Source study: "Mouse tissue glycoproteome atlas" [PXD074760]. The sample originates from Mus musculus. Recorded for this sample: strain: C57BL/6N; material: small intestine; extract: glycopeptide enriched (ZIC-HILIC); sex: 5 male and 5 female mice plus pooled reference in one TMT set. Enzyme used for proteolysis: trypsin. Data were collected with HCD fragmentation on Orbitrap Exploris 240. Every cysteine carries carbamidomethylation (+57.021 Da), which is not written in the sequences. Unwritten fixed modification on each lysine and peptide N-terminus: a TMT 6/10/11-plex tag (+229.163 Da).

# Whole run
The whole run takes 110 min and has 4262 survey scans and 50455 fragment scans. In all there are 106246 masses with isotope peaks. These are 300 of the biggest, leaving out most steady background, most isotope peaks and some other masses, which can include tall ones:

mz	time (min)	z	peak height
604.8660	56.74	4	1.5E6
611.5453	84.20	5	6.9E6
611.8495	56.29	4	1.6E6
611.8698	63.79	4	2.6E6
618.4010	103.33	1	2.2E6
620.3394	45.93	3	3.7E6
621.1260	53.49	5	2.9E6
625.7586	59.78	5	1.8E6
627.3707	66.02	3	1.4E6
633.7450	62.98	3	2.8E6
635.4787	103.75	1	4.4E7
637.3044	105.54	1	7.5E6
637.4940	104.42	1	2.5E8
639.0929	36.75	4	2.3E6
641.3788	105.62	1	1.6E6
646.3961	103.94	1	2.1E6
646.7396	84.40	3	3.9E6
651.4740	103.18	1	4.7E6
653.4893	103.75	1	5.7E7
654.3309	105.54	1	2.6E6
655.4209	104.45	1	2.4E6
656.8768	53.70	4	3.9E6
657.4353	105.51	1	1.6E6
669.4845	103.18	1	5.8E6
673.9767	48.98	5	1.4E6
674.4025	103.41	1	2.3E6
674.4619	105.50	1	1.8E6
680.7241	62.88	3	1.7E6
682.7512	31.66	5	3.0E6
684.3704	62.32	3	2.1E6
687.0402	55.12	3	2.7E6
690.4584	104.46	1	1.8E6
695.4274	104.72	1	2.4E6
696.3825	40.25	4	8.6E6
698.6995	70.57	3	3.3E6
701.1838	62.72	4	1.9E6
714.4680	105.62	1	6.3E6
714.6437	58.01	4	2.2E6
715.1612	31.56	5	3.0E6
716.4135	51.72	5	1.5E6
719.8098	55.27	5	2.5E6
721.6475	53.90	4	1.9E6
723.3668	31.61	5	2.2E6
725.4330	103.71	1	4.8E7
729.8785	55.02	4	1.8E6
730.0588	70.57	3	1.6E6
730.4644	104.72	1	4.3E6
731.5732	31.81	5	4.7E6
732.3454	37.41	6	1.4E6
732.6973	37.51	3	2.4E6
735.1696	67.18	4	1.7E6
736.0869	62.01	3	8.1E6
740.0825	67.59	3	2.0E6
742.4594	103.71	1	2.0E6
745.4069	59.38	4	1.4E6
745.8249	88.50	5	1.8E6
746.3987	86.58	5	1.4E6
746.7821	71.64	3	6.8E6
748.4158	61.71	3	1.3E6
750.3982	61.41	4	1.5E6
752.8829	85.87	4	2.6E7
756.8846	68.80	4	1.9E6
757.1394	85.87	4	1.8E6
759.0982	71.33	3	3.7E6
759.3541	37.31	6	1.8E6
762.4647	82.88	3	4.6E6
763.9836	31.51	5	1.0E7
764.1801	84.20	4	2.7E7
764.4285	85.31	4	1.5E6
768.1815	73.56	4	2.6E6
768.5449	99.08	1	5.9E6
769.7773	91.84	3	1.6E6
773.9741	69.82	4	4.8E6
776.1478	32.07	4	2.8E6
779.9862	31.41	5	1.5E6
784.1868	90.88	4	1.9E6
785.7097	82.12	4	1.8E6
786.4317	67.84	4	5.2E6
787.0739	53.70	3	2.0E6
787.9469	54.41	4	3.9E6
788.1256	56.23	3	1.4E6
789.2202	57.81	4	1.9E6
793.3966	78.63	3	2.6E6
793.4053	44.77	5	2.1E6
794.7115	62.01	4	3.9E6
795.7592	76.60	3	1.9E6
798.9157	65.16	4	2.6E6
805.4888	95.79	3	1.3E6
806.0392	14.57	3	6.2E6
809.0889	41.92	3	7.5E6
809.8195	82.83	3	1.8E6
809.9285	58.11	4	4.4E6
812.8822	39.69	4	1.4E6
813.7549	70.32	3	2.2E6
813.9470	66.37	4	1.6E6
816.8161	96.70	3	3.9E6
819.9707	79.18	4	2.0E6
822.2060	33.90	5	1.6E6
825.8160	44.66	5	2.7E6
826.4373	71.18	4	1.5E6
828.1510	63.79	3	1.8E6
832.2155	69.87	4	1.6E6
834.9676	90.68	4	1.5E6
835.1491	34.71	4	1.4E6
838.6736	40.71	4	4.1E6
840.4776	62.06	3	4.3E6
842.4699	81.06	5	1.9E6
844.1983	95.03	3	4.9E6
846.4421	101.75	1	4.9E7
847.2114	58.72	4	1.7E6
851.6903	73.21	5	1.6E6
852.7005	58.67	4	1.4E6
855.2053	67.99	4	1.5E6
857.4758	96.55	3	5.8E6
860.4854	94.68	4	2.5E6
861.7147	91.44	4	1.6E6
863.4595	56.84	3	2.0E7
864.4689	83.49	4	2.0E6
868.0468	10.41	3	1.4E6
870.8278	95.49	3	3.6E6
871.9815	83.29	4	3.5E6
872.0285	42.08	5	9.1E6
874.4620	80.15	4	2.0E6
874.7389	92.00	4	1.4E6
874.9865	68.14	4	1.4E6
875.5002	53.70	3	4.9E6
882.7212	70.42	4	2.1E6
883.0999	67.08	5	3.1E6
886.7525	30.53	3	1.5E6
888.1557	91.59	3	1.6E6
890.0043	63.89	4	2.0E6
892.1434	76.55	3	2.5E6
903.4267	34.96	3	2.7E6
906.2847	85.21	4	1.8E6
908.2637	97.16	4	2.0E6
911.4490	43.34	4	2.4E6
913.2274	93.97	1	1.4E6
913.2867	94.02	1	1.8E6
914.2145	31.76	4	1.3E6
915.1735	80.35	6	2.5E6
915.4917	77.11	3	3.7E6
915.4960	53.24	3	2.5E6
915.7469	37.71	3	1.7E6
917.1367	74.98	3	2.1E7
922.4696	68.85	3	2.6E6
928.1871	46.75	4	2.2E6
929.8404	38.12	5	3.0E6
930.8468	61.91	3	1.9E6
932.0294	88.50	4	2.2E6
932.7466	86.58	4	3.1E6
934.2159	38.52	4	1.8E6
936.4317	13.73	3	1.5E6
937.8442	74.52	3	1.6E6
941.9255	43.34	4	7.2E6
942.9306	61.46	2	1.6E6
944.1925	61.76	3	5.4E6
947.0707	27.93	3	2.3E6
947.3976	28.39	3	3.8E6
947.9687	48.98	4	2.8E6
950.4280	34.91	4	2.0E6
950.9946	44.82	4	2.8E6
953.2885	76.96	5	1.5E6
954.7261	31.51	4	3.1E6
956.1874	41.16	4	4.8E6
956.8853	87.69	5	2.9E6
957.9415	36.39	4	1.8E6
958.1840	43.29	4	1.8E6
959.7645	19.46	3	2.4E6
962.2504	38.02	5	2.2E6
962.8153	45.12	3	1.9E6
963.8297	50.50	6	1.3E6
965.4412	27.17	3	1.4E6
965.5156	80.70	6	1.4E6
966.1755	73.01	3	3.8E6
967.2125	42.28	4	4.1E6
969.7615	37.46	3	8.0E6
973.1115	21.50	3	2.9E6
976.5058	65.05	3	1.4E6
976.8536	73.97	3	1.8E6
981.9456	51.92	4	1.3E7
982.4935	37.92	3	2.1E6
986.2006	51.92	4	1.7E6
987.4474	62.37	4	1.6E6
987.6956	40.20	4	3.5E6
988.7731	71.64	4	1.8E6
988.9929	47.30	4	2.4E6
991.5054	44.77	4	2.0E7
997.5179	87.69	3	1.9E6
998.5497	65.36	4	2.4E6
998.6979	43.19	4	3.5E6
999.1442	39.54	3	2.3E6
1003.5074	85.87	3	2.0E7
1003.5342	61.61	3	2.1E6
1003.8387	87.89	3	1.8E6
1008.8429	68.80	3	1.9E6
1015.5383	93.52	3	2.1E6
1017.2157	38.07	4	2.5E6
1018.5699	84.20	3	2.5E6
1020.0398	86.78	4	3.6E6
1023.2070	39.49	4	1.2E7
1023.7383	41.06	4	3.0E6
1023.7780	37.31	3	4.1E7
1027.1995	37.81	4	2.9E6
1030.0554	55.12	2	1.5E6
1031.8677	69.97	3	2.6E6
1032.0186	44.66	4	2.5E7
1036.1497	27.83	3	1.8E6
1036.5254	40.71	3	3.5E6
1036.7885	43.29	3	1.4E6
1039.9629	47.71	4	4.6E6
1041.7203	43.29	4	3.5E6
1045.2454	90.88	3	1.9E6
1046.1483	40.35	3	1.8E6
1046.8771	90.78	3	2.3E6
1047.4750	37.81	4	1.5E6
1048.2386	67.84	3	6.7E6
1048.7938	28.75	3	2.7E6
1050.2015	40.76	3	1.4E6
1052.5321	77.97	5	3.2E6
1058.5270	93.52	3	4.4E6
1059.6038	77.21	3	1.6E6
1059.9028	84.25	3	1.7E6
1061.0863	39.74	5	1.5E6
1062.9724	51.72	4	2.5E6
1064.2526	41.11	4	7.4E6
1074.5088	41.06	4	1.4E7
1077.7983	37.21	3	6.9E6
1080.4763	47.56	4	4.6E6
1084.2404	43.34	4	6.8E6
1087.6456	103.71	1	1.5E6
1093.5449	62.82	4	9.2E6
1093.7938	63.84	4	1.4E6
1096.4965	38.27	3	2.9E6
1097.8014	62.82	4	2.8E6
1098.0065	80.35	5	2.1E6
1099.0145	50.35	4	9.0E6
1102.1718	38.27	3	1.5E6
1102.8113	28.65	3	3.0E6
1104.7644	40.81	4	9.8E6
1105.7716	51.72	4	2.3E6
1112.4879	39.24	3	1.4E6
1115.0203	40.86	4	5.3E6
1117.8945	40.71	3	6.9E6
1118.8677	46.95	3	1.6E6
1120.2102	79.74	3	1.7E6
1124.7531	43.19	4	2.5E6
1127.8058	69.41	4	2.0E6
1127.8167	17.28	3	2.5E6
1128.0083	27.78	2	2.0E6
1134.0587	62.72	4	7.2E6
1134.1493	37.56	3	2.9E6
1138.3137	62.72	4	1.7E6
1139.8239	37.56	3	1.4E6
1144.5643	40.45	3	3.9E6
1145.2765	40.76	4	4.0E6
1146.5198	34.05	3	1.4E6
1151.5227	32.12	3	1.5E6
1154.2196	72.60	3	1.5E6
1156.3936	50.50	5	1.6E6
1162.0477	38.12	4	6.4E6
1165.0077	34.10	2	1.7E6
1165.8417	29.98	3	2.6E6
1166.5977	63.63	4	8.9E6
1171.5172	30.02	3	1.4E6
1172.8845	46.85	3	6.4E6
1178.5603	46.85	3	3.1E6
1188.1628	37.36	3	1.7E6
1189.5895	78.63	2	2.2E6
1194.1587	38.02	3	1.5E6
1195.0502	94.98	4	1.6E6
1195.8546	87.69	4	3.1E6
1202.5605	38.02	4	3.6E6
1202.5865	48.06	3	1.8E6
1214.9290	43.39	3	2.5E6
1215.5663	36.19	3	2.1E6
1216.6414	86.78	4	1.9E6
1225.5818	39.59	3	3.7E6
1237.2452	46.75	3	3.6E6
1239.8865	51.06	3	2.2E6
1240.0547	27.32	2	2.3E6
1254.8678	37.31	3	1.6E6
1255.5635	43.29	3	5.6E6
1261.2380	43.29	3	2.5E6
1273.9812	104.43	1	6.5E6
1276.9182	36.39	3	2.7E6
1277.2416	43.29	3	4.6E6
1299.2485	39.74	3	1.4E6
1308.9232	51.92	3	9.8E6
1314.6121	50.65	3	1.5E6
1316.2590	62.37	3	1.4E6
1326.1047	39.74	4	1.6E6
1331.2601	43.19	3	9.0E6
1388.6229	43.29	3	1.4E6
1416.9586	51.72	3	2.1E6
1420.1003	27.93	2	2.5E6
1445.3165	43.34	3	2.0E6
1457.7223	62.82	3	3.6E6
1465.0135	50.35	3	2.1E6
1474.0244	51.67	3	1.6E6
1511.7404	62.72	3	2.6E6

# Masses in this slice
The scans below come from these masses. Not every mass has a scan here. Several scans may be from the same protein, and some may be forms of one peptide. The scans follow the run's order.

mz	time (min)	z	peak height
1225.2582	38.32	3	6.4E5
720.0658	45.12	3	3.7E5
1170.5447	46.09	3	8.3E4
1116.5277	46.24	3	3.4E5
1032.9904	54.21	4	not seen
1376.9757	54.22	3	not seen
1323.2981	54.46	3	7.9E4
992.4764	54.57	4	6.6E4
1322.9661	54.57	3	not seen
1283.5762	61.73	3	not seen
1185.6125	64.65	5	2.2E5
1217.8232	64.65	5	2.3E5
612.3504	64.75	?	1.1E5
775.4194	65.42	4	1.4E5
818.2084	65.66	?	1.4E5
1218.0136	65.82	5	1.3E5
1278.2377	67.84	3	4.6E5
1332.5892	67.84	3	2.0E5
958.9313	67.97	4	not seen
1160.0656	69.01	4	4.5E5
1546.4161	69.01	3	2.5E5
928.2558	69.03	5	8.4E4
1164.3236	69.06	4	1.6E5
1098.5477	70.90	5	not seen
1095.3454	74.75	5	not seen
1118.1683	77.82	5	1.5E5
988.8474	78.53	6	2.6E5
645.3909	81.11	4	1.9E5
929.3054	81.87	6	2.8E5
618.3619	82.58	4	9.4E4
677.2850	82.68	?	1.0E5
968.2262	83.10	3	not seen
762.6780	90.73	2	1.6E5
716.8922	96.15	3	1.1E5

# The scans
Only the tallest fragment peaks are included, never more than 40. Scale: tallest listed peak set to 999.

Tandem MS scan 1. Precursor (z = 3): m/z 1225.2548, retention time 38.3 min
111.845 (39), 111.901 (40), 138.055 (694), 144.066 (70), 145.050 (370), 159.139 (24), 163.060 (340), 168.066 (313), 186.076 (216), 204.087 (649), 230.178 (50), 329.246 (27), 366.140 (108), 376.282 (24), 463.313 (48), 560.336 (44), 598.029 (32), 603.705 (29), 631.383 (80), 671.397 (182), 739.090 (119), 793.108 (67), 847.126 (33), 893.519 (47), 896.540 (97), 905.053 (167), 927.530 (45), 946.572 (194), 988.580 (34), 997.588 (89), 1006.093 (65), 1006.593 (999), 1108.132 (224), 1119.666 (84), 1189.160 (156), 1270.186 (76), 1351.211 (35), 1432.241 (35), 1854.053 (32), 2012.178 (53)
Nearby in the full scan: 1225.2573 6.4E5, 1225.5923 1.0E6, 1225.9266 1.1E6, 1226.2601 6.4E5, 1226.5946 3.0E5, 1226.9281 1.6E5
Interpretation: VFNGKDNISK plus an N-glycan near 1865 Da; its composition is open, probability 0.90
Source protein: Platelet glycoprotein 4 (Cd36, Q08857)
Annotated peaks: 376.282 = y1, 463.313 = y2, 1119.666 = b6, 560.336 = b6^2, 138.055 = HexNAc fragment oxonium, 144.066 = HexNAc fragment oxonium, 168.066 = HexNAc-2H2O oxonium, 186.076 = HexNAc-H2O oxonium, 204.087 = HexNAc oxonium, 366.140 = HexHexNAc oxonium, 603.705 = Y0^3, 671.397 = Y1^3, 739.090 = Y2^3, 793.108 = Y3^3, 847.126 = Y4^3, 905.053 = Y0^2, 1006.593 = Y1^2, 1108.132 = Y2^2, 1189.160 = Y3^2, 1270.186 = Y4^2, 1351.211 = Y5^2, 2012.178 = Y1

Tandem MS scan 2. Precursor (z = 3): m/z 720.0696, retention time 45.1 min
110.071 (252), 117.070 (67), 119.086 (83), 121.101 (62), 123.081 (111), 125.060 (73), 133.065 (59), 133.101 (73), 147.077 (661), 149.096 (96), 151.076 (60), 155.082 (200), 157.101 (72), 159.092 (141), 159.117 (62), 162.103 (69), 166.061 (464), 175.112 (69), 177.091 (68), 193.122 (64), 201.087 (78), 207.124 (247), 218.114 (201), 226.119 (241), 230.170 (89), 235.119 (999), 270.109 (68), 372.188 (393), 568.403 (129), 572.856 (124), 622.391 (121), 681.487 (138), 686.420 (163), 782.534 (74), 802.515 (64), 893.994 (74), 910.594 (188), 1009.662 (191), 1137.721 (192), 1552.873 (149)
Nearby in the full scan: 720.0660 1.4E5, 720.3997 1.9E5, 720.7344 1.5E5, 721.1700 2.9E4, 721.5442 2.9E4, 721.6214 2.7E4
Interpretation: KSEELVAEAHALCSR, probability 0.35; else QDFNM(+15.99)MEQKKR, probability 0.10
Source protein: Inhibitor of nuclear factor kappa-B kinase subunit beta (Ikbkb, O88351), if the peptide is right
Annotated peaks, assuming the first: 372.188 = y6^2, 572.856 = b6^2, 1552.873 = b10, 110.071 = imm H, 230.170 = whole tag

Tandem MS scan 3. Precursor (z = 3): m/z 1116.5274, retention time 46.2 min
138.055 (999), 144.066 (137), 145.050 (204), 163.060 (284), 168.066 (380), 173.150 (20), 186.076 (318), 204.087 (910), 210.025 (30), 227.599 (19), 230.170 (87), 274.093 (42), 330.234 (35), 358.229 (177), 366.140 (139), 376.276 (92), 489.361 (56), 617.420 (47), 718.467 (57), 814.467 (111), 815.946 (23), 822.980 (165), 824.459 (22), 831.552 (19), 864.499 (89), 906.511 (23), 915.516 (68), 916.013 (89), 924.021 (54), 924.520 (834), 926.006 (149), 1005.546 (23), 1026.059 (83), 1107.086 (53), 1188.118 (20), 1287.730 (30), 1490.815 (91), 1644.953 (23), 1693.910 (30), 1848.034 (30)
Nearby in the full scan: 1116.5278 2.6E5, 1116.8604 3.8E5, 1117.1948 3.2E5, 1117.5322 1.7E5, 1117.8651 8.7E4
Interpretation: QPNMNLTQLK, glycosylated (about 1703 Da of glycan, composition uncertain), probability 0.90
Source protein: Serum paraoxonase/arylesterase 2 (Pon2, Q62086)
Annotated peaks: 376.276 = y1, 489.361 = y2, 617.420 = y3, 718.467 = y4, 831.552 = y5, 1287.730 = y9, 358.229 = b1, 330.234 = a1, 138.055 = HexNAc fragment oxonium, 144.066 = HexNAc fragment oxonium, 168.066 = HexNAc-2H2O oxonium, 186.076 = HexNAc-H2O oxonium, 204.087 = HexNAc oxonium, 366.140 = HexHexNAc oxonium, 822.980 = Y0^2, 924.520 = Y1^2, 1026.059 = Y2^2, 1107.086 = Y3^2, 1188.118 = Y4^2, 1644.953 = Y0, 1848.034 = Y1, 230.170 = whole tag

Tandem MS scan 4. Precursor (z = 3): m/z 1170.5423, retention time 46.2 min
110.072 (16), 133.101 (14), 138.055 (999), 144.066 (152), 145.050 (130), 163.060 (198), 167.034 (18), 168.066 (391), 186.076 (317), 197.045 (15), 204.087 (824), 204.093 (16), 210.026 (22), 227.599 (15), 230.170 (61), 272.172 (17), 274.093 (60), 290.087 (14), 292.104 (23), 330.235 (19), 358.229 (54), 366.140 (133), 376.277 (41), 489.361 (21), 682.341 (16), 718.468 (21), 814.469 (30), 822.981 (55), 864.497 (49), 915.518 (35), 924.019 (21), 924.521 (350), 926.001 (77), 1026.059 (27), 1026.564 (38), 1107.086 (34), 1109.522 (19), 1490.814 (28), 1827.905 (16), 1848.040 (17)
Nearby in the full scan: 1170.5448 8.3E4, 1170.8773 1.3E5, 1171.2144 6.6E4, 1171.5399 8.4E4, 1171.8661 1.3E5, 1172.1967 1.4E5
Interpretation: QPNMNLTQLK carrying about 1865 Da of N-glycan of unsettled composition, probability 0.90
Source protein: Serum paraoxonase/arylesterase 2 (Pon2, Q62086)
Annotated peaks: 376.277 = y1, 489.361 = y2, 718.468 = y4, 358.229 = b1, 682.341 = b4-H2O, 330.235 = a1, 138.055 = HexNAc fragment oxonium, 144.066 = HexNAc fragment oxonium, 168.066 = HexNAc-2H2O oxonium, 186.076 = HexNAc-H2O oxonium, 204.087 = HexNAc oxonium, 366.140 = HexHexNAc oxonium, 822.981 = Y0^2, 924.521 = Y1^2, 1026.059 = Y2^2, 1107.086 = Y3^2, 1848.040 = Y1, 230.170 = whole tag, 1026.564 = Y2^2 M+1

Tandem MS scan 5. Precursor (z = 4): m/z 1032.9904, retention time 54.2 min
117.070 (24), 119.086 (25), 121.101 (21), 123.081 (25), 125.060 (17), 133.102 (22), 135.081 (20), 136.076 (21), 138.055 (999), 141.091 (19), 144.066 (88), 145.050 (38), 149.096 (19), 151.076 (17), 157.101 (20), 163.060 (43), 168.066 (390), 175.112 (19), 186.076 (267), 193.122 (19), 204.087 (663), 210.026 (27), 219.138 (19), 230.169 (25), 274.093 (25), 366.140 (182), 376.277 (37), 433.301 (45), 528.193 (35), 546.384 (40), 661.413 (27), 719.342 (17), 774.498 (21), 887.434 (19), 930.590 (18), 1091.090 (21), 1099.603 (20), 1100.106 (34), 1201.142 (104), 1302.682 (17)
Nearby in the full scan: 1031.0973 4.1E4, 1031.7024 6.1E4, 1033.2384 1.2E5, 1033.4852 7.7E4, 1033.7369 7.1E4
Interpretation: VISNNCTSYGVLDIGK with an N-glycan of about 1931 Da, composition not settled, probability 0.90
Source protein: Platelet glycoprotein 4 (Cd36, Q08857)
Annotated peaks: 376.277 = y1, 433.301 = y2, 546.384 = y3, 661.413 = y4, 774.498 = y5, 930.590 = y7, 138.055 = HexNAc fragment oxonium, 144.066 = HexNAc fragment oxonium, 168.066 = HexNAc-2H2O oxonium, 186.076 = HexNAc-H2O oxonium, 204.087 = HexNAc oxonium, 366.140 = HexHexNAc oxonium, 528.193 = Hex2HexNAc oxonium, 1099.603 = Y0^2, 1201.142 = Y1^2, 1302.682 = Y2^2, 136.076 = imm Y, 1100.106 = Y0^2 M+1

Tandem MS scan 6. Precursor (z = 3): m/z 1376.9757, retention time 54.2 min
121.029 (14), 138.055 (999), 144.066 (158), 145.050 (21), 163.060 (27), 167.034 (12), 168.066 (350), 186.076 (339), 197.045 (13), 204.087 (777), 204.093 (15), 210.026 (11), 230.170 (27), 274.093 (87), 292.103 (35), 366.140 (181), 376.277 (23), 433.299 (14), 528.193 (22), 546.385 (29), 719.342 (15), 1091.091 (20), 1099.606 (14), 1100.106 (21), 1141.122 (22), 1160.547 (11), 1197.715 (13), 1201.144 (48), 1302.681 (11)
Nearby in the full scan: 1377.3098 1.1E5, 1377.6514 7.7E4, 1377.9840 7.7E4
Interpretation: VISNNCTSYGVLDIGK plus an N-glycan near 1931 Da; its composition is open, probability 0.90
Source protein: Platelet glycoprotein 4 (Cd36, Q08857)
Annotated peaks: 376.277 = y1, 433.299 = y2, 546.385 = y3, 138.055 = HexNAc fragment oxonium, 144.066 = HexNAc fragment oxonium, 168.066 = HexNAc-2H2O oxonium, 186.076 = HexNAc-H2O oxonium, 204.087 = HexNAc oxonium, 366.140 = HexHexNAc oxonium, 528.193 = Hex2HexNAc oxonium, 1099.606 = Y0^2, 1201.144 = Y1^2, 1302.681 = Y2^2, 230.170 = whole tag, 1100.106 = Y0^2 M+1

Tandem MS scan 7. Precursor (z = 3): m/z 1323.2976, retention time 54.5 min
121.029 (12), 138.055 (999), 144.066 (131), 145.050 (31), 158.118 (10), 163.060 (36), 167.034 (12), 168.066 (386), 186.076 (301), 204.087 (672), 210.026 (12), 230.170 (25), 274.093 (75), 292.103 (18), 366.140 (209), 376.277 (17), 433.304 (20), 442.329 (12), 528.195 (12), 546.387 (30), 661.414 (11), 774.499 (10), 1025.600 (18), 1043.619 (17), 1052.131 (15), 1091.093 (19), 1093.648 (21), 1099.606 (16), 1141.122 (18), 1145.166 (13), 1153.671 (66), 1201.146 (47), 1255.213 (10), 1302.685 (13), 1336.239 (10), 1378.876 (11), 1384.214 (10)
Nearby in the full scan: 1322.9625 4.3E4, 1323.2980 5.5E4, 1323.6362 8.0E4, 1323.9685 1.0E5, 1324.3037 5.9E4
Interpretation: VISNNCTSYGVLDIGK plus an N-glycan near 1769 Da; its composition is open, taking the precursor as the M+1 isotope peak, probability 0.90
Source protein: Platelet glycoprotein 4 (Cd36, Q08857)
Annotated peaks: 376.277 = y1, 433.304 = y2, 546.387 = y3, 661.414 = y4, 774.499 = y5, 1093.648 = y8, 442.329 = b2, 138.055 = HexNAc fragment oxonium, 144.066 = HexNAc fragment oxonium, 168.066 = HexNAc-2H2O oxonium, 186.076 = HexNAc-H2O oxonium, 204.087 = HexNAc oxonium, 366.140 = HexHexNAc oxonium, 528.195 = Hex2HexNAc oxonium, 1099.606 = Y0^2, 1201.146 = Y1^2, 1302.685 = Y2^2

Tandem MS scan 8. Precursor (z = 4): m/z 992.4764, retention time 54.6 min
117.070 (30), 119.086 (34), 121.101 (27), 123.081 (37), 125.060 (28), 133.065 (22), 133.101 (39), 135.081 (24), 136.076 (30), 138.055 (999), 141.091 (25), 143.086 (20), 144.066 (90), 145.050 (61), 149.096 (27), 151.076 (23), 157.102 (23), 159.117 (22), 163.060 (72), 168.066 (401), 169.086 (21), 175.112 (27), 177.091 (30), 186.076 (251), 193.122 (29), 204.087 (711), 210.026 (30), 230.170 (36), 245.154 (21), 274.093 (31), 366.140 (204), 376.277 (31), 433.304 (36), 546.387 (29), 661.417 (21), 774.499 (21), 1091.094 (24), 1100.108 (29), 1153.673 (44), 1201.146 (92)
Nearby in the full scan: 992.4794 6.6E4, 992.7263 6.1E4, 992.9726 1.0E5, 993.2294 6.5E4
Interpretation: no peptide assigned

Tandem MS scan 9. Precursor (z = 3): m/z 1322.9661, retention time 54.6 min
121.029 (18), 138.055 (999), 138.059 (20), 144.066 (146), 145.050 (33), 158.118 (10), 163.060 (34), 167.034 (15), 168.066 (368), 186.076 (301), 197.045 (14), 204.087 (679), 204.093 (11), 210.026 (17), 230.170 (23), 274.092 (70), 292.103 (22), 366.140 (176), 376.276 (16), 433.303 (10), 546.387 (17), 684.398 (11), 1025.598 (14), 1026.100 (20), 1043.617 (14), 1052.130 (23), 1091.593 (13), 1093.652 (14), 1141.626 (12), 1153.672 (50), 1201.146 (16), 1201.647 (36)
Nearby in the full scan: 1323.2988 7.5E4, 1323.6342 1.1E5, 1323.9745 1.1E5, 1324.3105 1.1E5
Interpretation: no confident match

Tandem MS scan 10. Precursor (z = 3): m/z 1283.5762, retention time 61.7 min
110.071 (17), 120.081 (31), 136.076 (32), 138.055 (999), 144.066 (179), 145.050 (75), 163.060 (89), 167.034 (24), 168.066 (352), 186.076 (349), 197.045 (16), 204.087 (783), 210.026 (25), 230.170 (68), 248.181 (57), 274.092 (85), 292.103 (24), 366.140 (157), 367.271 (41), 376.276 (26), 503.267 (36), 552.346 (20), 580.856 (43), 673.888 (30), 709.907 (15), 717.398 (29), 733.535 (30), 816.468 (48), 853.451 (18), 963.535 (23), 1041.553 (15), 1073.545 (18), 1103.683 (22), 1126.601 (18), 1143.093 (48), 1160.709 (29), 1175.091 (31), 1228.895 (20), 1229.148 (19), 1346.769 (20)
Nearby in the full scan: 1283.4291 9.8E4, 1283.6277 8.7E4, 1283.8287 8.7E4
Interpretation: no confident match

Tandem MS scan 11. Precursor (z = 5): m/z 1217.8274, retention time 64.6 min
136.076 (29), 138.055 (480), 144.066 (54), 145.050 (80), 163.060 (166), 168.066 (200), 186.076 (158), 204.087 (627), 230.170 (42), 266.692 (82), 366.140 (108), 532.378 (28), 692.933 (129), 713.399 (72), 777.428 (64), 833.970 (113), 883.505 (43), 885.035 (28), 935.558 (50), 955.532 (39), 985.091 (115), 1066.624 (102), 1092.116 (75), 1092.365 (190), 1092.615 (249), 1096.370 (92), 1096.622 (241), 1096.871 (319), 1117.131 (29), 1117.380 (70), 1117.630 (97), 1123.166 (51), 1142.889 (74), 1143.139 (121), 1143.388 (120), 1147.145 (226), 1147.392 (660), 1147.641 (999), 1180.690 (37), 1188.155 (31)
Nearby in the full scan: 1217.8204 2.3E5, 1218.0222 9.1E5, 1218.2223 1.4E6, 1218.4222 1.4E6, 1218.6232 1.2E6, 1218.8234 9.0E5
Interpretation: IQNILSEKPSVTTVYINNGSVLQGSSVATIYDRK plus an N-glycan near 1703 Da; its composition is open, probability 0.90
Source protein: Serum paraoxonase/arylesterase 2 (Pon2, Q62086)
Annotated peaks: 532.378 = y2, 266.692 = y2^2, 713.399 = y11^2, 777.428 = y12^2, 833.970 = y13^2, 883.505 = y14^2, 955.532 = y16^2, 692.933 = b8^2, 885.035 = b12^2, 935.558 = b13^2, 985.091 = b14^2, 1066.624 = b15^2, 1123.166 = b16^2, 138.055 = HexNAc fragment oxonium, 144.066 = HexNAc fragment oxonium, 168.066 = HexNAc-2H2O oxonium, 186.076 = HexNAc-H2O oxonium, 204.087 = HexNAc oxonium, 366.140 = HexHexNAc oxonium, 1096.370 = Y0^4, 1147.145 = Y1^4, 136.076 = imm Y, 230.170 = whole tag, 1096.622 = Y0^4 M+1, 1096.871 = Y0^4 M+2, 1147.392 = Y1^4 M+1, 1147.641 = Y1^4 M+2

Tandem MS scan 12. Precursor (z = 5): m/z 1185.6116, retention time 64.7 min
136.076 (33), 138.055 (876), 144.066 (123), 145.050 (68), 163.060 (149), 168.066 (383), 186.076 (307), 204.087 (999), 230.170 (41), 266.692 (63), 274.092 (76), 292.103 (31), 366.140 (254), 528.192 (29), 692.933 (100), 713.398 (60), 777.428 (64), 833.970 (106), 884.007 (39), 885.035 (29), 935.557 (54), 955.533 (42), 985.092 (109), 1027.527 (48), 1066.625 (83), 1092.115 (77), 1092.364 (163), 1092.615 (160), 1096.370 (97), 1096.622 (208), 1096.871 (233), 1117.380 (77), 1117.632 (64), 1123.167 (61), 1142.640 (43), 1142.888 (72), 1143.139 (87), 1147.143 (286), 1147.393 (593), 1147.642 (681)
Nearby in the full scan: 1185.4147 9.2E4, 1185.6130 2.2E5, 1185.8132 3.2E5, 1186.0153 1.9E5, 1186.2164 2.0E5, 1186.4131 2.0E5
Interpretation: IQNILSEKPSVTTVYINNGSVLQGSSVATIYDRK plus an N-glycan near 1541 Da; its composition is open, taking the precursor as the M+1 isotope peak, probability 0.90
Source protein: Serum paraoxonase/arylesterase 2 (Pon2, Q62086)
Annotated peaks: 266.692 = y2^2, 713.398 = y11^2, 777.428 = y12^2, 833.970 = y13^2, 955.533 = y16^2, 692.933 = b8^2, 885.035 = b12^2, 935.557 = b13^2, 985.092 = b14^2, 1066.625 = b15^2, 1123.167 = b16^2, 138.055 = HexNAc fragment oxonium, 144.066 = HexNAc fragment oxonium, 168.066 = HexNAc-2H2O oxonium, 186.076 = HexNAc-H2O oxonium, 204.087 = HexNAc oxonium, 366.140 = HexHexNAc oxonium, 528.192 = Hex2HexNAc oxonium, 1096.370 = Y0^4, 1147.143 = Y1^4, 136.076 = imm Y, 230.170 = whole tag, 1096.622 = Y0^4 M+1, 1096.871 = Y0^4 M+2, 1147.393 = Y1^4 M+1, 1147.642 = Y1^4 M+2

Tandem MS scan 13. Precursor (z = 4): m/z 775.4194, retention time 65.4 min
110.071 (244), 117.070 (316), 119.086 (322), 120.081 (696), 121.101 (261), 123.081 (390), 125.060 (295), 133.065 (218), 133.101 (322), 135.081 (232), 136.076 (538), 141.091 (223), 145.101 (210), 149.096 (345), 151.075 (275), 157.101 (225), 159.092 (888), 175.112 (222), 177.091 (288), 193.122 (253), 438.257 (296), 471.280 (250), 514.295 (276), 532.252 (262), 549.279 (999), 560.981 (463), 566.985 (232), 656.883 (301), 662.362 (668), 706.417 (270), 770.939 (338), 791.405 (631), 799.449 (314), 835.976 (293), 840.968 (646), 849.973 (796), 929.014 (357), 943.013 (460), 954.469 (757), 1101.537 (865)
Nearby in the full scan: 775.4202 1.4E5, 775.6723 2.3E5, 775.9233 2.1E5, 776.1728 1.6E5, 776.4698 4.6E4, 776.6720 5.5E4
Interpretation: EIHSCKVVEGTWIFYELPNYR, probability 0.99
Source protein: Gamma-crystallin S (Crygs, O35486)
Annotated peaks: 549.279 = y4, 662.362 = y5, 791.405 = y6, 954.469 = y7, 1101.537 = y8, 656.883 = b7^2, 438.257 = b7^3, 706.417 = b8^2, 471.280 = b8^3, 770.939 = b9^2, 514.295 = b9^3, 799.449 = b10^2, 849.973 = b11^2, 566.985 = b11^3, 943.013 = b12^2, 532.252 = y4-NH3, 840.968 = b11-H2O^2, 110.071 = imm H, 120.081 = imm F, 136.076 = imm Y, 159.092 = imm W

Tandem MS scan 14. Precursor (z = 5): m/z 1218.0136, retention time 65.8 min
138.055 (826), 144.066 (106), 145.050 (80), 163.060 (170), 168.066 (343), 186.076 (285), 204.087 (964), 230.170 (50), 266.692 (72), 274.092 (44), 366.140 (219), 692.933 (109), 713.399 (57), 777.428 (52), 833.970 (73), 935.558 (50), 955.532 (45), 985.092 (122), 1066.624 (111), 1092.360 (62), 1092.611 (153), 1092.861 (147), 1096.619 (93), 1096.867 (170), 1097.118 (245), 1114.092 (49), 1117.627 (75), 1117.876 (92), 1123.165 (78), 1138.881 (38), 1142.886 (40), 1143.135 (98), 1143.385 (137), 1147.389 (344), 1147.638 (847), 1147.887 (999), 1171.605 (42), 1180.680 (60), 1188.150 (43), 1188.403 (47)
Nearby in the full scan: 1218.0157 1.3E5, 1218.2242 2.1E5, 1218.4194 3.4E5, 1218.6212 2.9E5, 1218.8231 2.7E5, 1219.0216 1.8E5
Interpretation: no peptide assigned

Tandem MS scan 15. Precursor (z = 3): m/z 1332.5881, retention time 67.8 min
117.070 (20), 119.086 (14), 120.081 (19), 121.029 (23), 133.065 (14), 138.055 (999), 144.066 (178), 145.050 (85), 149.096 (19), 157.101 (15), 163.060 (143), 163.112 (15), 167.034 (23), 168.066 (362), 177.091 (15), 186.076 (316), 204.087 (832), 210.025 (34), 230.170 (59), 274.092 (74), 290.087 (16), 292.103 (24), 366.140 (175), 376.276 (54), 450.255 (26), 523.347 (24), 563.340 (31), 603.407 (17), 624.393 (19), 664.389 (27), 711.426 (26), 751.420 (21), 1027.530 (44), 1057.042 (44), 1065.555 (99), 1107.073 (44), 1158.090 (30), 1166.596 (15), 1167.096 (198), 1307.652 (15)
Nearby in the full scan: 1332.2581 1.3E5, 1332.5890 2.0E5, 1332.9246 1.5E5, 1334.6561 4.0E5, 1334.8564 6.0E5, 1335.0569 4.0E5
Interpretation: GYLTSFEMFNSTFK carrying about 1865 Da of N-glycan of unsettled composition, taking the precursor as the M+1 isotope peak, probability 0.90
Source protein: Ectonucleoside triphosphate diphosphohydrolase 5 (Entpd5, Q9WUZ9)
Annotated peaks: 376.276 = y1, 523.347 = y2, 624.393 = y3, 711.426 = y4, 450.255 = b2, 563.340 = b3, 664.389 = b4, 751.420 = b5, 1027.530 = b7, 138.055 = HexNAc fragment oxonium, 144.066 = HexNAc fragment oxonium, 168.066 = HexNAc-2H2O oxonium, 186.076 = HexNAc-H2O oxonium, 204.087 = HexNAc oxonium, 366.140 = HexHexNAc oxonium, 1065.555 = Y0^2, 1167.096 = Y1^2, 120.081 = imm F, 230.170 = whole tag

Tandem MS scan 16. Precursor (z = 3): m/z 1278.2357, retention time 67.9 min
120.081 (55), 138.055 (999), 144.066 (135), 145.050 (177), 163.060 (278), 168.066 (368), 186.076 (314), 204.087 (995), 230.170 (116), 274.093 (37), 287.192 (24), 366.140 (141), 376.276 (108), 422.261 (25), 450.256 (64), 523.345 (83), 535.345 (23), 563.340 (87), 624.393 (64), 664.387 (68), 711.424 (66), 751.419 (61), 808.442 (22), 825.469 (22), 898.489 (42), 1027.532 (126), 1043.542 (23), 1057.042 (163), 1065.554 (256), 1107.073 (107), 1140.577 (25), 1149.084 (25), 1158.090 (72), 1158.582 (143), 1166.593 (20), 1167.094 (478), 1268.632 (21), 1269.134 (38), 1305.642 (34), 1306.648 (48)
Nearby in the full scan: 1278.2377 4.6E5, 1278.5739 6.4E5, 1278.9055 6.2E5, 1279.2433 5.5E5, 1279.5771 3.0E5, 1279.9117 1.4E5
Interpretation: GYLTSFEMFNSTFK, glycosylated (about 1703 Da of glycan, composition uncertain), probability 0.90
Source protein: Ectonucleoside triphosphate diphosphohydrolase 5 (Entpd5, Q9WUZ9)
Annotated peaks: 376.276 = y1, 523.345 = y2, 624.393 = y3, 711.424 = y4, 825.469 = y5, 287.192 = b1, 450.256 = b2, 563.340 = b3, 664.387 = b4, 751.419 = b5, 898.489 = b6, 1027.532 = b7, 1158.582 = b8, 1305.642 = b9, 808.442 = y5-NH3, 422.261 = a2, 535.345 = a3, 138.055 = HexNAc fragment oxonium, 144.066 = HexNAc fragment oxonium, 168.066 = HexNAc-2H2O oxonium, 186.076 = HexNAc-H2O oxonium, 204.087 = HexNAc oxonium, 366.140 = HexHexNAc oxonium, 1065.554 = Y0^2, 1167.094 = Y1^2, 1268.632 = Y2^2, 120.081 = imm F, 230.170 = whole tag, 1269.134 = Y2^2 M+1, 1306.648 = b9 M+1

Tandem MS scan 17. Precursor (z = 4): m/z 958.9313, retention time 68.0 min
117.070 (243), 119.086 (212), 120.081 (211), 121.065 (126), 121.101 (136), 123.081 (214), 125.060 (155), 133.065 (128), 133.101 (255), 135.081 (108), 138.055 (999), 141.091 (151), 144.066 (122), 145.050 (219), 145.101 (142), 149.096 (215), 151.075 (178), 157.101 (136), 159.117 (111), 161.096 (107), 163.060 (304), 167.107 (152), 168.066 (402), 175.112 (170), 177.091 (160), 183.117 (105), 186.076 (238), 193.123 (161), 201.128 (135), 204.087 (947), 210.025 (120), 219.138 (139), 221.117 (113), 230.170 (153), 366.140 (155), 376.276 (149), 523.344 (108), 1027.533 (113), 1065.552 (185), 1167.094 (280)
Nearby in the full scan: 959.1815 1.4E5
Interpretation: GYLTSFEMFN(+1702.58)STFK, probability 0.90
Source protein: Ectonucleoside triphosphate diphosphohydrolase 5 (Entpd5, Q9WUZ9)
Annotated peaks: 376.276 = y1, 523.344 = y2, 1027.533 = b7, 138.055 = HexNAc fragment oxonium, 144.066 = HexNAc fragment oxonium, 168.066 = HexNAc-2H2O oxonium, 186.076 = HexNAc-H2O oxonium, 204.087 = HexNAc oxonium, 366.140 = HexHexNAc oxonium, 1065.552 = Y0^2, 1167.094 = Y1^2, 120.081 = imm F, 230.170 = whole tag

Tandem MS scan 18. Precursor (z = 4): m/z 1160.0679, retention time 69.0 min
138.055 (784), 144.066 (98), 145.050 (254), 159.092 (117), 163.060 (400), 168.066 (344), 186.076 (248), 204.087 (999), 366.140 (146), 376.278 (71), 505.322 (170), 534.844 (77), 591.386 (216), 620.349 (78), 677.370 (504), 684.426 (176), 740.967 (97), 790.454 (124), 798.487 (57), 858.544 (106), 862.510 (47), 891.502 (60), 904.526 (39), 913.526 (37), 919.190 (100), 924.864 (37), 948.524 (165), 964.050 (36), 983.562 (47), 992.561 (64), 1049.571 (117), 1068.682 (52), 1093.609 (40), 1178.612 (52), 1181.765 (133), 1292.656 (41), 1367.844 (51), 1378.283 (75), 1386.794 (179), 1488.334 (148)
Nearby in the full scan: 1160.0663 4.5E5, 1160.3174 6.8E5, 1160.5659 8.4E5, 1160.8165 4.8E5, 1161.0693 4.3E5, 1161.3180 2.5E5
Interpretation: RPYIVPILWLNETGTIGDEK, glycosylated (about 1865 Da of glycan, composition uncertain), probability 0.90
Source protein: Platelet glycoprotein 4 (Cd36, Q08857)
Annotated peaks: 376.278 = y1, 505.322 = y2, 620.349 = y3, 677.370 = y4, 790.454 = y5, 891.502 = y6, 948.524 = y7, 1049.571 = y8, 1178.612 = y9, 1292.656 = y10, 858.544 = b5, 1068.682 = b7, 534.844 = b7^2, 1181.765 = b8, 591.386 = b8^2, 1367.844 = b9, 684.426 = b9^2, 740.967 = b10^2, 862.510 = b12^2, 904.526 = b13-NH3^2, 983.562 = b15-NH3^2, 138.055 = HexNAc fragment oxonium, 144.066 = HexNAc fragment oxonium, 168.066 = HexNAc-2H2O oxonium, 186.076 = HexNAc-H2O oxonium, 204.087 = HexNAc oxonium, 366.140 = HexHexNAc oxonium, 924.864 = Y0^3, 992.561 = Y1^3, 1386.794 = Y0^2, 1488.334 = Y1^2, 159.092 = imm W

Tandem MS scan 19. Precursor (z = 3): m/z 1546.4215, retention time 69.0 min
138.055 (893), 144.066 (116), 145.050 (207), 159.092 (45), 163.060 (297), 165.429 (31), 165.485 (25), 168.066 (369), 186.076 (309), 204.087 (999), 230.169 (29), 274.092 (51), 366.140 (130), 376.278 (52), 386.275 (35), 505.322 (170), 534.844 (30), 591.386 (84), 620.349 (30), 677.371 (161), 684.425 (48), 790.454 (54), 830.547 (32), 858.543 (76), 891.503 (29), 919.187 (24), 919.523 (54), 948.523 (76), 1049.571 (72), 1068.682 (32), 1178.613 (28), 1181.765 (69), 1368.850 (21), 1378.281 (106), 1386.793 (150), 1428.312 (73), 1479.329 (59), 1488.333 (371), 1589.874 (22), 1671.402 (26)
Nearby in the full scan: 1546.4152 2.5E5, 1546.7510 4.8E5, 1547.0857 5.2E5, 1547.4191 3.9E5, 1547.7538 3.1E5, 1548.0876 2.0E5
Interpretation: RPYIVPILWLNETGTIGDEK, glycosylated (about 1865 Da of glycan, composition uncertain), probability 0.90
Source protein: Platelet glycoprotein 4 (Cd36, Q08857)
Annotated peaks: 376.278 = y1, 505.322 = y2, 620.349 = y3, 677.371 = y4, 790.454 = y5, 891.503 = y6, 948.523 = y7, 1049.571 = y8, 1178.613 = y9, 386.275 = b1, 858.543 = b5, 1068.682 = b7, 534.844 = b7^2, 1181.765 = b8, 591.386 = b8^2, 684.425 = b9^2, 830.547 = a5, 138.055 = HexNAc fragment oxonium, 144.066 = HexNAc fragment oxonium, 168.066 = HexNAc-2H2O oxonium, 186.076 = HexNAc-H2O oxonium, 204.087 = HexNAc oxonium, 366.140 = HexHexNAc oxonium, 1386.793 = Y0^2, 1488.333 = Y1^2, 1589.874 = Y2^2, 159.092 = imm W

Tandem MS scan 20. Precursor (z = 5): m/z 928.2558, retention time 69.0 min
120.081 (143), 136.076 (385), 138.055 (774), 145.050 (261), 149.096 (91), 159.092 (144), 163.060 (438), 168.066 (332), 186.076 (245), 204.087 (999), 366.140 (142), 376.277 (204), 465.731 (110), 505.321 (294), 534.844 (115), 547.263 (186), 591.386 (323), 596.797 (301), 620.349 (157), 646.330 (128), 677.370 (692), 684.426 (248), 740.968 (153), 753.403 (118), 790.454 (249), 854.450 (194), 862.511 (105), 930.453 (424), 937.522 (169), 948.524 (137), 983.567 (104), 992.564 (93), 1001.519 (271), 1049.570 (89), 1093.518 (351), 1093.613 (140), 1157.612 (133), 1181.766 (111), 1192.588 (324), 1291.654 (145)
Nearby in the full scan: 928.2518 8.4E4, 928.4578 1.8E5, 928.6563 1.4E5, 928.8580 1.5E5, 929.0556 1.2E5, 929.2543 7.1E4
Interpretation: none found

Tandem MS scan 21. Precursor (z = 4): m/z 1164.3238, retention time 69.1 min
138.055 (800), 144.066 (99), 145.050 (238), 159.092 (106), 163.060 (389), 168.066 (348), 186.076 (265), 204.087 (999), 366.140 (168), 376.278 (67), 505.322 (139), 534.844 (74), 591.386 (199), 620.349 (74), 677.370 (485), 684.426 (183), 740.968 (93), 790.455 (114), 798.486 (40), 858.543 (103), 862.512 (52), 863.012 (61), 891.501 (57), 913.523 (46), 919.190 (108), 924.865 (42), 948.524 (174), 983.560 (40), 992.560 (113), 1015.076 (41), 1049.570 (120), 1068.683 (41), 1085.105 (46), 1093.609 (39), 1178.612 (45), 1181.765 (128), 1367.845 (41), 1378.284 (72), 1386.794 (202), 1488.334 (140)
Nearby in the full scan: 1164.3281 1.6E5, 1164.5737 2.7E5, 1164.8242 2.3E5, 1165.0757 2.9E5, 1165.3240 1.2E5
Interpretation: RPYIVPILWLNETGTIGDEK with an N-glycan of about 1882 Da, composition not settled, probability 0.90
Source protein: Platelet glycoprotein 4 (Cd36, Q08857)
Annotated peaks: 376.278 = y1, 505.322 = y2, 620.349 = y3, 677.370 = y4, 790.455 = y5, 891.501 = y6, 948.524 = y7, 1049.570 = y8, 1178.612 = y9, 858.543 = b5, 1068.683 = b7, 534.844 = b7^2, 1181.765 = b8, 591.386 = b8^2, 1367.845 = b9, 684.426 = b9^2, 740.968 = b10^2, 862.512 = b12^2, 983.560 = b15-NH3^2, 138.055 = HexNAc fragment oxonium, 144.066 = HexNAc fragment oxonium, 168.066 = HexNAc-2H2O oxonium, 186.076 = HexNAc-H2O oxonium, 204.087 = HexNAc oxonium, 366.140 = HexHexNAc oxonium, 924.865 = Y0^3, 992.560 = Y1^3, 1386.794 = Y0^2, 1488.334 = Y1^2, 159.092 = imm W, 863.012 = b12^2 M+1

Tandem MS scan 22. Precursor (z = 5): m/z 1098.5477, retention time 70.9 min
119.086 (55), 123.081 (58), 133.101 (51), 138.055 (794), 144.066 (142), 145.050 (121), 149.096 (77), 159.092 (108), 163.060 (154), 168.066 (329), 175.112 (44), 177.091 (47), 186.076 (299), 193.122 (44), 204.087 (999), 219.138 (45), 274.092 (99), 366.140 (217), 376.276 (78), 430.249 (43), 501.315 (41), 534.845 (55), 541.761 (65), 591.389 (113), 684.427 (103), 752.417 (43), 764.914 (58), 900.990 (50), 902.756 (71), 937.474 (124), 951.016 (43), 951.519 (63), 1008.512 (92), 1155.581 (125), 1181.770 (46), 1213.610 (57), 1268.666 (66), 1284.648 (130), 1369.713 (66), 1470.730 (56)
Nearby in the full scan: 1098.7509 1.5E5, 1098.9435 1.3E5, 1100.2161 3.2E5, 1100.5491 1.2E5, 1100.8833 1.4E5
Interpretation: unidentified

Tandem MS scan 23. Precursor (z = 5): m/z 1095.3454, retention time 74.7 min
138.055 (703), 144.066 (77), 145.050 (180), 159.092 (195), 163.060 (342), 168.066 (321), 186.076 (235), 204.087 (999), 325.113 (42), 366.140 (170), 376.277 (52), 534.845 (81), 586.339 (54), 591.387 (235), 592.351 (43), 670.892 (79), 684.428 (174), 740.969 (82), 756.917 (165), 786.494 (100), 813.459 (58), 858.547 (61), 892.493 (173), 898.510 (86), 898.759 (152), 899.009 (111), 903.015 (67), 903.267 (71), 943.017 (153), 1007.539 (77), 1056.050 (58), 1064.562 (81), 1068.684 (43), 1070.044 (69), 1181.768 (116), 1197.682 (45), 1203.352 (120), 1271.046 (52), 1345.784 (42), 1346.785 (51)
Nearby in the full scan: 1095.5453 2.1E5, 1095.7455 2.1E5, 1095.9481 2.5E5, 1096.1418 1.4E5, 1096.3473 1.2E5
Interpretation: RPYIVPILWLNETGTIGDEKAEMFK with an N-glycan of about 1865 Da, composition not settled, probability 0.90
Source protein: Platelet glycoprotein 4 (Cd36, Q08857)
Annotated peaks: 376.277 = y1, 670.892 = y7^2, 756.917 = y9^2, 813.459 = y10^2, 892.493 = y12^2, 943.017 = y13^2, 1007.539 = y14^2, 1064.562 = y15^2, 858.547 = b5, 1068.684 = b7, 534.845 = b7^2, 1181.768 = b8, 591.387 = b8^2, 684.428 = b9^2, 740.969 = b10^2, 1056.050 = y15-NH3^2, 138.055 = HexNAc fragment oxonium, 144.066 = HexNAc fragment oxonium, 168.066 = HexNAc-2H2O oxonium, 186.076 = HexNAc-H2O oxonium, 204.087 = HexNAc oxonium, 366.140 = HexHexNAc oxonium, 1203.352 = Y0^3, 1271.046 = Y1^3, 159.092 = imm W

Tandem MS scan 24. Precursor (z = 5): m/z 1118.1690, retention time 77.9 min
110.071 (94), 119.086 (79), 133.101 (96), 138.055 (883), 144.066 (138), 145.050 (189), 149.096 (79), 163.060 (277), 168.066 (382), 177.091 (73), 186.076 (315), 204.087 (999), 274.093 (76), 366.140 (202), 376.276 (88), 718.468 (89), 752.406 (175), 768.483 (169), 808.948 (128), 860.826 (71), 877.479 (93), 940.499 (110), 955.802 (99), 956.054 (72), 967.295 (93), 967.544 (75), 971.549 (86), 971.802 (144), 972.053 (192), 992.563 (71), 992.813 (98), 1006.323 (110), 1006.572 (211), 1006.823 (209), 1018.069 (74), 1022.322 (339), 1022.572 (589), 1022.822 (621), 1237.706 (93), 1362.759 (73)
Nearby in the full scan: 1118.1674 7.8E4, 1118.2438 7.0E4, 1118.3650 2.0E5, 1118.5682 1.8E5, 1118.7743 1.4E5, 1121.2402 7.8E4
Interpretation: YVYVADILAHEIHVLEKQPNM(+15.99)NLTQLK, glycosylated (about 1703 Da of glycan, composition uncertain), taking the precursor as the M+1 isotope peak, probability 0.90
Source protein: Serum paraoxonase/arylesterase 2 (Pon2, Q62086)
Annotated peaks: 376.276 = y1, 718.468 = y4, 940.499 = b6, 1237.706 = b9, 752.406 = b11^2, 808.948 = b12^2, 877.479 = b13^2, 860.826 = b18^3, 138.055 = HexNAc fragment oxonium, 144.066 = HexNAc fragment oxonium, 168.066 = HexNAc-2H2O oxonium, 186.076 = HexNAc-H2O oxonium, 204.087 = HexNAc oxonium, 366.140 = HexHexNAc oxonium, 971.549 = Y0^4, 1022.322 = Y1^4, 1362.759 = Y1^3, 110.071 = imm H, 971.802 = Y0^4 M+1, 972.053 = Y0^4 M+2, 1022.572 = Y1^4 M+1, 1022.822 = Y1^4 M+2

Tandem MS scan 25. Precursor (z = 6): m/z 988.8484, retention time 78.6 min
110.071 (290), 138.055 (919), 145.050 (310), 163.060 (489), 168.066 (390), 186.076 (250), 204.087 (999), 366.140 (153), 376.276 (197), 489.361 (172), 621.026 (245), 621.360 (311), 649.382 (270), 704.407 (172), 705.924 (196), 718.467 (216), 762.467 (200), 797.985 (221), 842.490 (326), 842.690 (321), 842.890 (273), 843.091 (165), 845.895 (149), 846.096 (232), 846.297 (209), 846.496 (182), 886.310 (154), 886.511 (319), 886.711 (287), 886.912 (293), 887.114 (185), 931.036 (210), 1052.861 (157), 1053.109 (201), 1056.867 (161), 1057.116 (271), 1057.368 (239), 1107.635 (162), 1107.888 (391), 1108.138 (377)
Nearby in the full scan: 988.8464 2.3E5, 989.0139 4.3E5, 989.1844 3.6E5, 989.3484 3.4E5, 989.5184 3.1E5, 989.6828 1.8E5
Interpretation: KYVYVADILAHEIHVLEKQPNMN(+1702.58)LTQLK picked at isotope +1, probability 0.90
Source protein: Serum paraoxonase/arylesterase 2 (Pon2, Q62086)
Annotated peaks: 376.276 = y1, 489.361 = y2, 718.467 = y4, 649.382 = b7^2, 705.924 = b8^2, 762.467 = b9^2, 797.985 = b10^2, 931.036 = b12^2, 621.026 = b12^3, 704.407 = b14^3, 138.055 = HexNAc fragment oxonium, 168.066 = HexNAc-2H2O oxonium, 186.076 = HexNAc-H2O oxonium, 204.087 = HexNAc oxonium, 366.140 = HexHexNAc oxonium, 886.310 = Y1^5, 1056.867 = Y0^4, 1107.635 = Y1^4, 110.071 = imm H, 621.360 = b12^3 M+1, 886.511 = Y1^5 M+1, 886.711 = Y1^5 M+2, 886.912 = Y1^5 M+3, 1057.116 = Y0^4 M+1, 1057.368 = Y0^4 M+2, 1107.888 = Y1^4 M+1, 1108.138 = Y1^4 M+2

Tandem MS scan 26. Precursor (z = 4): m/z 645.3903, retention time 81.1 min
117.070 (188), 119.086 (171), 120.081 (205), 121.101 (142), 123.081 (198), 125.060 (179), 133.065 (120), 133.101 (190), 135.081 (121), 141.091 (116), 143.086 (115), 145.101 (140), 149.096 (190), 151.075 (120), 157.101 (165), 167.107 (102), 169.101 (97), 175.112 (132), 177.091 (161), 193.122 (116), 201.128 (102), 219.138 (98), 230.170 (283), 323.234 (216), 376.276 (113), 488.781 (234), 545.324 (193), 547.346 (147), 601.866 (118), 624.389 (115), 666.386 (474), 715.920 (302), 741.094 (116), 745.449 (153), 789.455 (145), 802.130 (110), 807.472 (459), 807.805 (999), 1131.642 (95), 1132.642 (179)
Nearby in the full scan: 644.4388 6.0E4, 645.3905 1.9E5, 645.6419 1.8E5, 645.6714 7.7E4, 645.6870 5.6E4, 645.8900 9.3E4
Interpretation: MKEEIIEVFVQELRK, probability 0.99
Source protein: Vasodilator-stimulated phosphoprotein (Vasp, P70460)
Annotated peaks: 376.276 = y1, 323.234 = y3^2, 624.389 = y8^2, 745.449 = y10^2, 488.781 = b4^2, 545.324 = b5^2, 601.866 = b6^2, 666.386 = b7^2, 715.920 = b8^2, 789.455 = b9^2, 120.081 = imm F, 230.170 = whole tag

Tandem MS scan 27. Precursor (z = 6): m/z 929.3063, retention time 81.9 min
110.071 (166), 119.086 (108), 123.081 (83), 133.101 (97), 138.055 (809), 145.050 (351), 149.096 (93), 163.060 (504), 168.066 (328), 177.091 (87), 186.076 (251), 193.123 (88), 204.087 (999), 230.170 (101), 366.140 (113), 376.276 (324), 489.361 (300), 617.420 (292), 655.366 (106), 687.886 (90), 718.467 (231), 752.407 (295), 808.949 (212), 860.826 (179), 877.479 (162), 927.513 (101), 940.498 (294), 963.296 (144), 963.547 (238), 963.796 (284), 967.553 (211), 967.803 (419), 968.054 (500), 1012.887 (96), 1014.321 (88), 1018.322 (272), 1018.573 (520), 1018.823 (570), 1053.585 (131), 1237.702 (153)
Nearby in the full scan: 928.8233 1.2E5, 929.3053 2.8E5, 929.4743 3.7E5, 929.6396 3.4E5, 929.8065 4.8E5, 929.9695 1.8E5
Interpretation: YVYVADILAHEIHVLEKQPNMN(+1702.58)LTQLK picked at isotope +1, probability 0.90
Source protein: Serum paraoxonase/arylesterase 2 (Pon2, Q62086)
Annotated peaks: 376.276 = y1, 489.361 = y2, 617.420 = y3, 718.467 = y4, 655.366 = b3, 940.498 = b6, 1053.585 = b7, 1237.702 = b9, 687.886 = b10^2, 752.407 = b11^2, 808.949 = b12^2, 877.479 = b13^2, 860.826 = b18^3, 1012.887 = b22^3, 138.055 = HexNAc fragment oxonium, 168.066 = HexNAc-2H2O oxonium, 186.076 = HexNAc-H2O oxonium, 204.087 = HexNAc oxonium, 366.140 = HexHexNAc oxonium, 967.553 = Y0^4, 1018.322 = Y1^4, 110.071 = imm H, 230.170 = whole tag, 967.803 = Y0^4 M+1, 968.054 = Y0^4 M+2, 1018.573 = Y1^4 M+1, 1018.823 = Y1^4 M+2

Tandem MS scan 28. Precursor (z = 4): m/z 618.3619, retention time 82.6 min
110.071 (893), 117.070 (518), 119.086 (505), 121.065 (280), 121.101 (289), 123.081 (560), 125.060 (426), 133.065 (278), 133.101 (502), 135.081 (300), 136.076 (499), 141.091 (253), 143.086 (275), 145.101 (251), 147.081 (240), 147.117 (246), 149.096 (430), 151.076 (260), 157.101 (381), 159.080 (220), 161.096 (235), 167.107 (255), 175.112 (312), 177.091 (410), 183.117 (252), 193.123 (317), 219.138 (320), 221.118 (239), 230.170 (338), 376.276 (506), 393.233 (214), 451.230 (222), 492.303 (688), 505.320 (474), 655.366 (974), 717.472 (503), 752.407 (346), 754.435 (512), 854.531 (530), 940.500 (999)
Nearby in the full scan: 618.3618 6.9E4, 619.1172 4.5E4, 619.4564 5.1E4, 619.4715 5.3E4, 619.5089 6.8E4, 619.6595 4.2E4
Interpretation: YVYVADILAHEIHVLEK, probability 0.99
Source protein: Serum paraoxonase/arylesterase 2 (Pon2, Q62086)
Annotated peaks: 376.276 = y1, 505.320 = y2, 717.472 = y4, 854.531 = y5, 393.233 = b1, 492.303 = b2, 655.366 = b3, 754.435 = b4, 940.500 = b6, 752.407 = b11^2, 451.230 = internal-LAHE, 110.071 = imm H, 136.076 = imm Y, 230.170 = whole tag

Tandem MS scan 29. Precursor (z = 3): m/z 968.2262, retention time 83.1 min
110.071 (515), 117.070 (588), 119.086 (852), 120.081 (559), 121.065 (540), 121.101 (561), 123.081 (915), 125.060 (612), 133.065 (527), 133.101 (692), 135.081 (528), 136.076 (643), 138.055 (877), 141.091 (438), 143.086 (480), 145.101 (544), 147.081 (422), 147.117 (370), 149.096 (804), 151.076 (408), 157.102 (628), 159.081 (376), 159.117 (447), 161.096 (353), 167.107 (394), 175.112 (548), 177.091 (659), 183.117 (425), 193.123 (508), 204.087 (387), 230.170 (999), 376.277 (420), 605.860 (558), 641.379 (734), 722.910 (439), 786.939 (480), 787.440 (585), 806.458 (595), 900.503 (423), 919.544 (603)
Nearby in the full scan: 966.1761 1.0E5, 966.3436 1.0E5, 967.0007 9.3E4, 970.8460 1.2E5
Interpretation: GRLDVLVNNAYAGVQAILNTTNK, probability 0.90
Source protein: Dehydrogenase/reductase SDR family member 1 (Dhrs1, Q99L04)
Annotated peaks: 376.277 = y1, 806.458 = y5, 919.544 = y6, 605.860 = b9^2, 641.379 = b10^2, 722.910 = b11^2, 786.939 = b13^2, 900.503 = b15^2, 136.076 = imm Y, 230.170 = whole tag, 787.440 = b13^2 M+1

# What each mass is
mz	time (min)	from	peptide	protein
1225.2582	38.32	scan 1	VFNGKDNISK, glycosylated (about 1865 Da of glycan, composition uncertain)	Cd36
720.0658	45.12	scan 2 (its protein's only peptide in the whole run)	KSEELVAEAHALCSR (only a guess)	Ikbkb, if the peptide is right (rests on one peptide)
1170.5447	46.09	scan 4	QPNMNLTQLK plus an N-glycan near 1865 Da; its composition is open	Pon2
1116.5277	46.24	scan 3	QPNMNLTQLK plus an N-glycan near 1703 Da; its composition is open	Pon2
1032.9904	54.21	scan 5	VISNNCTSYGVLDIGK carrying about 1931 Da of N-glycan of unsettled composition	Cd36
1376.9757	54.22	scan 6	VISNNCTSYGVLDIGK carrying about 1931 Da of N-glycan of unsettled composition	Cd36
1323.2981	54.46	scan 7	VISNNCTSYGVLDIGK carrying about 1769 Da of N-glycan of unsettled composition, taking the precursor as the M+1 isotope peak	Cd36
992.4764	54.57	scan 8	not assigned	-
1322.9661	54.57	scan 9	not assigned	-
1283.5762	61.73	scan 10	not assigned	-
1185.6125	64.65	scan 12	IQNILSEKPSVTTVYINNGSVLQGSSVATIYDRK with an N-glycan of about 1541 Da, composition not settled, taking the precursor as the M+1 isotope peak	Pon2
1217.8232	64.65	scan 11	IQNILSEKPSVTTVYINNGSVLQGSSVATIYDRK plus an N-glycan near 1703 Da; its composition is open	Pon2
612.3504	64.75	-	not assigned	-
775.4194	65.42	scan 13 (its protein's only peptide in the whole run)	EIHSCKVVEGTWIFYELPNYR	Crygs (rests on one peptide)
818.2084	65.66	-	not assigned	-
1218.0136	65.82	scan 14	not assigned	-
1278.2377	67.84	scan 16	GYLTSFEMFNSTFK carrying about 1703 Da of N-glycan of unsettled composition	Entpd5
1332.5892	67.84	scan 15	GYLTSFEMFNSTFK with an N-glycan of about 1865 Da, composition not settled, taking the precursor as the M+1 isotope peak	Entpd5
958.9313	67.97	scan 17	GYLTSFEMFN(+1702.58)STFK	Entpd5
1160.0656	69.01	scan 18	RPYIVPILWLNETGTIGDEK plus an N-glycan near 1865 Da; its composition is open	Cd36
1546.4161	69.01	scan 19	RPYIVPILWLNETGTIGDEK plus an N-glycan near 1865 Da; its composition is open	Cd36
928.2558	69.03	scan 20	not assigned	-
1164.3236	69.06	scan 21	RPYIVPILWLNETGTIGDEK plus an N-glycan near 1882 Da; its composition is open	Cd36
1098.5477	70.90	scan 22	not assigned	-
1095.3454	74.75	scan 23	RPYIVPILWLNETGTIGDEKAEMFK plus an N-glycan near 1865 Da; its composition is open	Cd36
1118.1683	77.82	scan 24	YVYVADILAHEIHVLEKQPNM(+15.99)NLTQLK with an N-glycan of about 1703 Da, composition not settled, taking the precursor as the M+1 isotope peak	Pon2
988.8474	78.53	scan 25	KYVYVADILAHEIHVLEKQPNMN(+1702.58)LTQLK picked at isotope +1	Pon2
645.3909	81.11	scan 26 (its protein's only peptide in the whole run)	MKEEIIEVFVQELRK	Vasp (rests on one peptide)
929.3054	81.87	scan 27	YVYVADILAHEIHVLEKQPNMN(+1702.58)LTQLK picked at isotope +1	Pon2
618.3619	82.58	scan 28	YVYVADILAHEIHVLEK	Pon2
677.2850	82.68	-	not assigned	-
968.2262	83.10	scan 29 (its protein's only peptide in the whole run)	GRLDVLVNNAYAGVQAILNTTNK	Dhrs1 (rests on one peptide)
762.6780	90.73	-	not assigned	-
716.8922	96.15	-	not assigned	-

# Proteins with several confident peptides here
- Scans 1, 5, 6, 7, 18, 19, 21 and 23: 4 peptides of Platelet glycoprotein 4 (Cd36, Q08857). These scans cover residues 214-223, 317-332 and 407-431 of its 472 residues.
- Scans 3, 4, 11, 12, 24, 25, 27 and 28: 5 peptides of Serum paraoxonase/arylesterase 2 (Pon2, Q62086). These scans cover residues 232-259 and 306-339 of its 354 residues.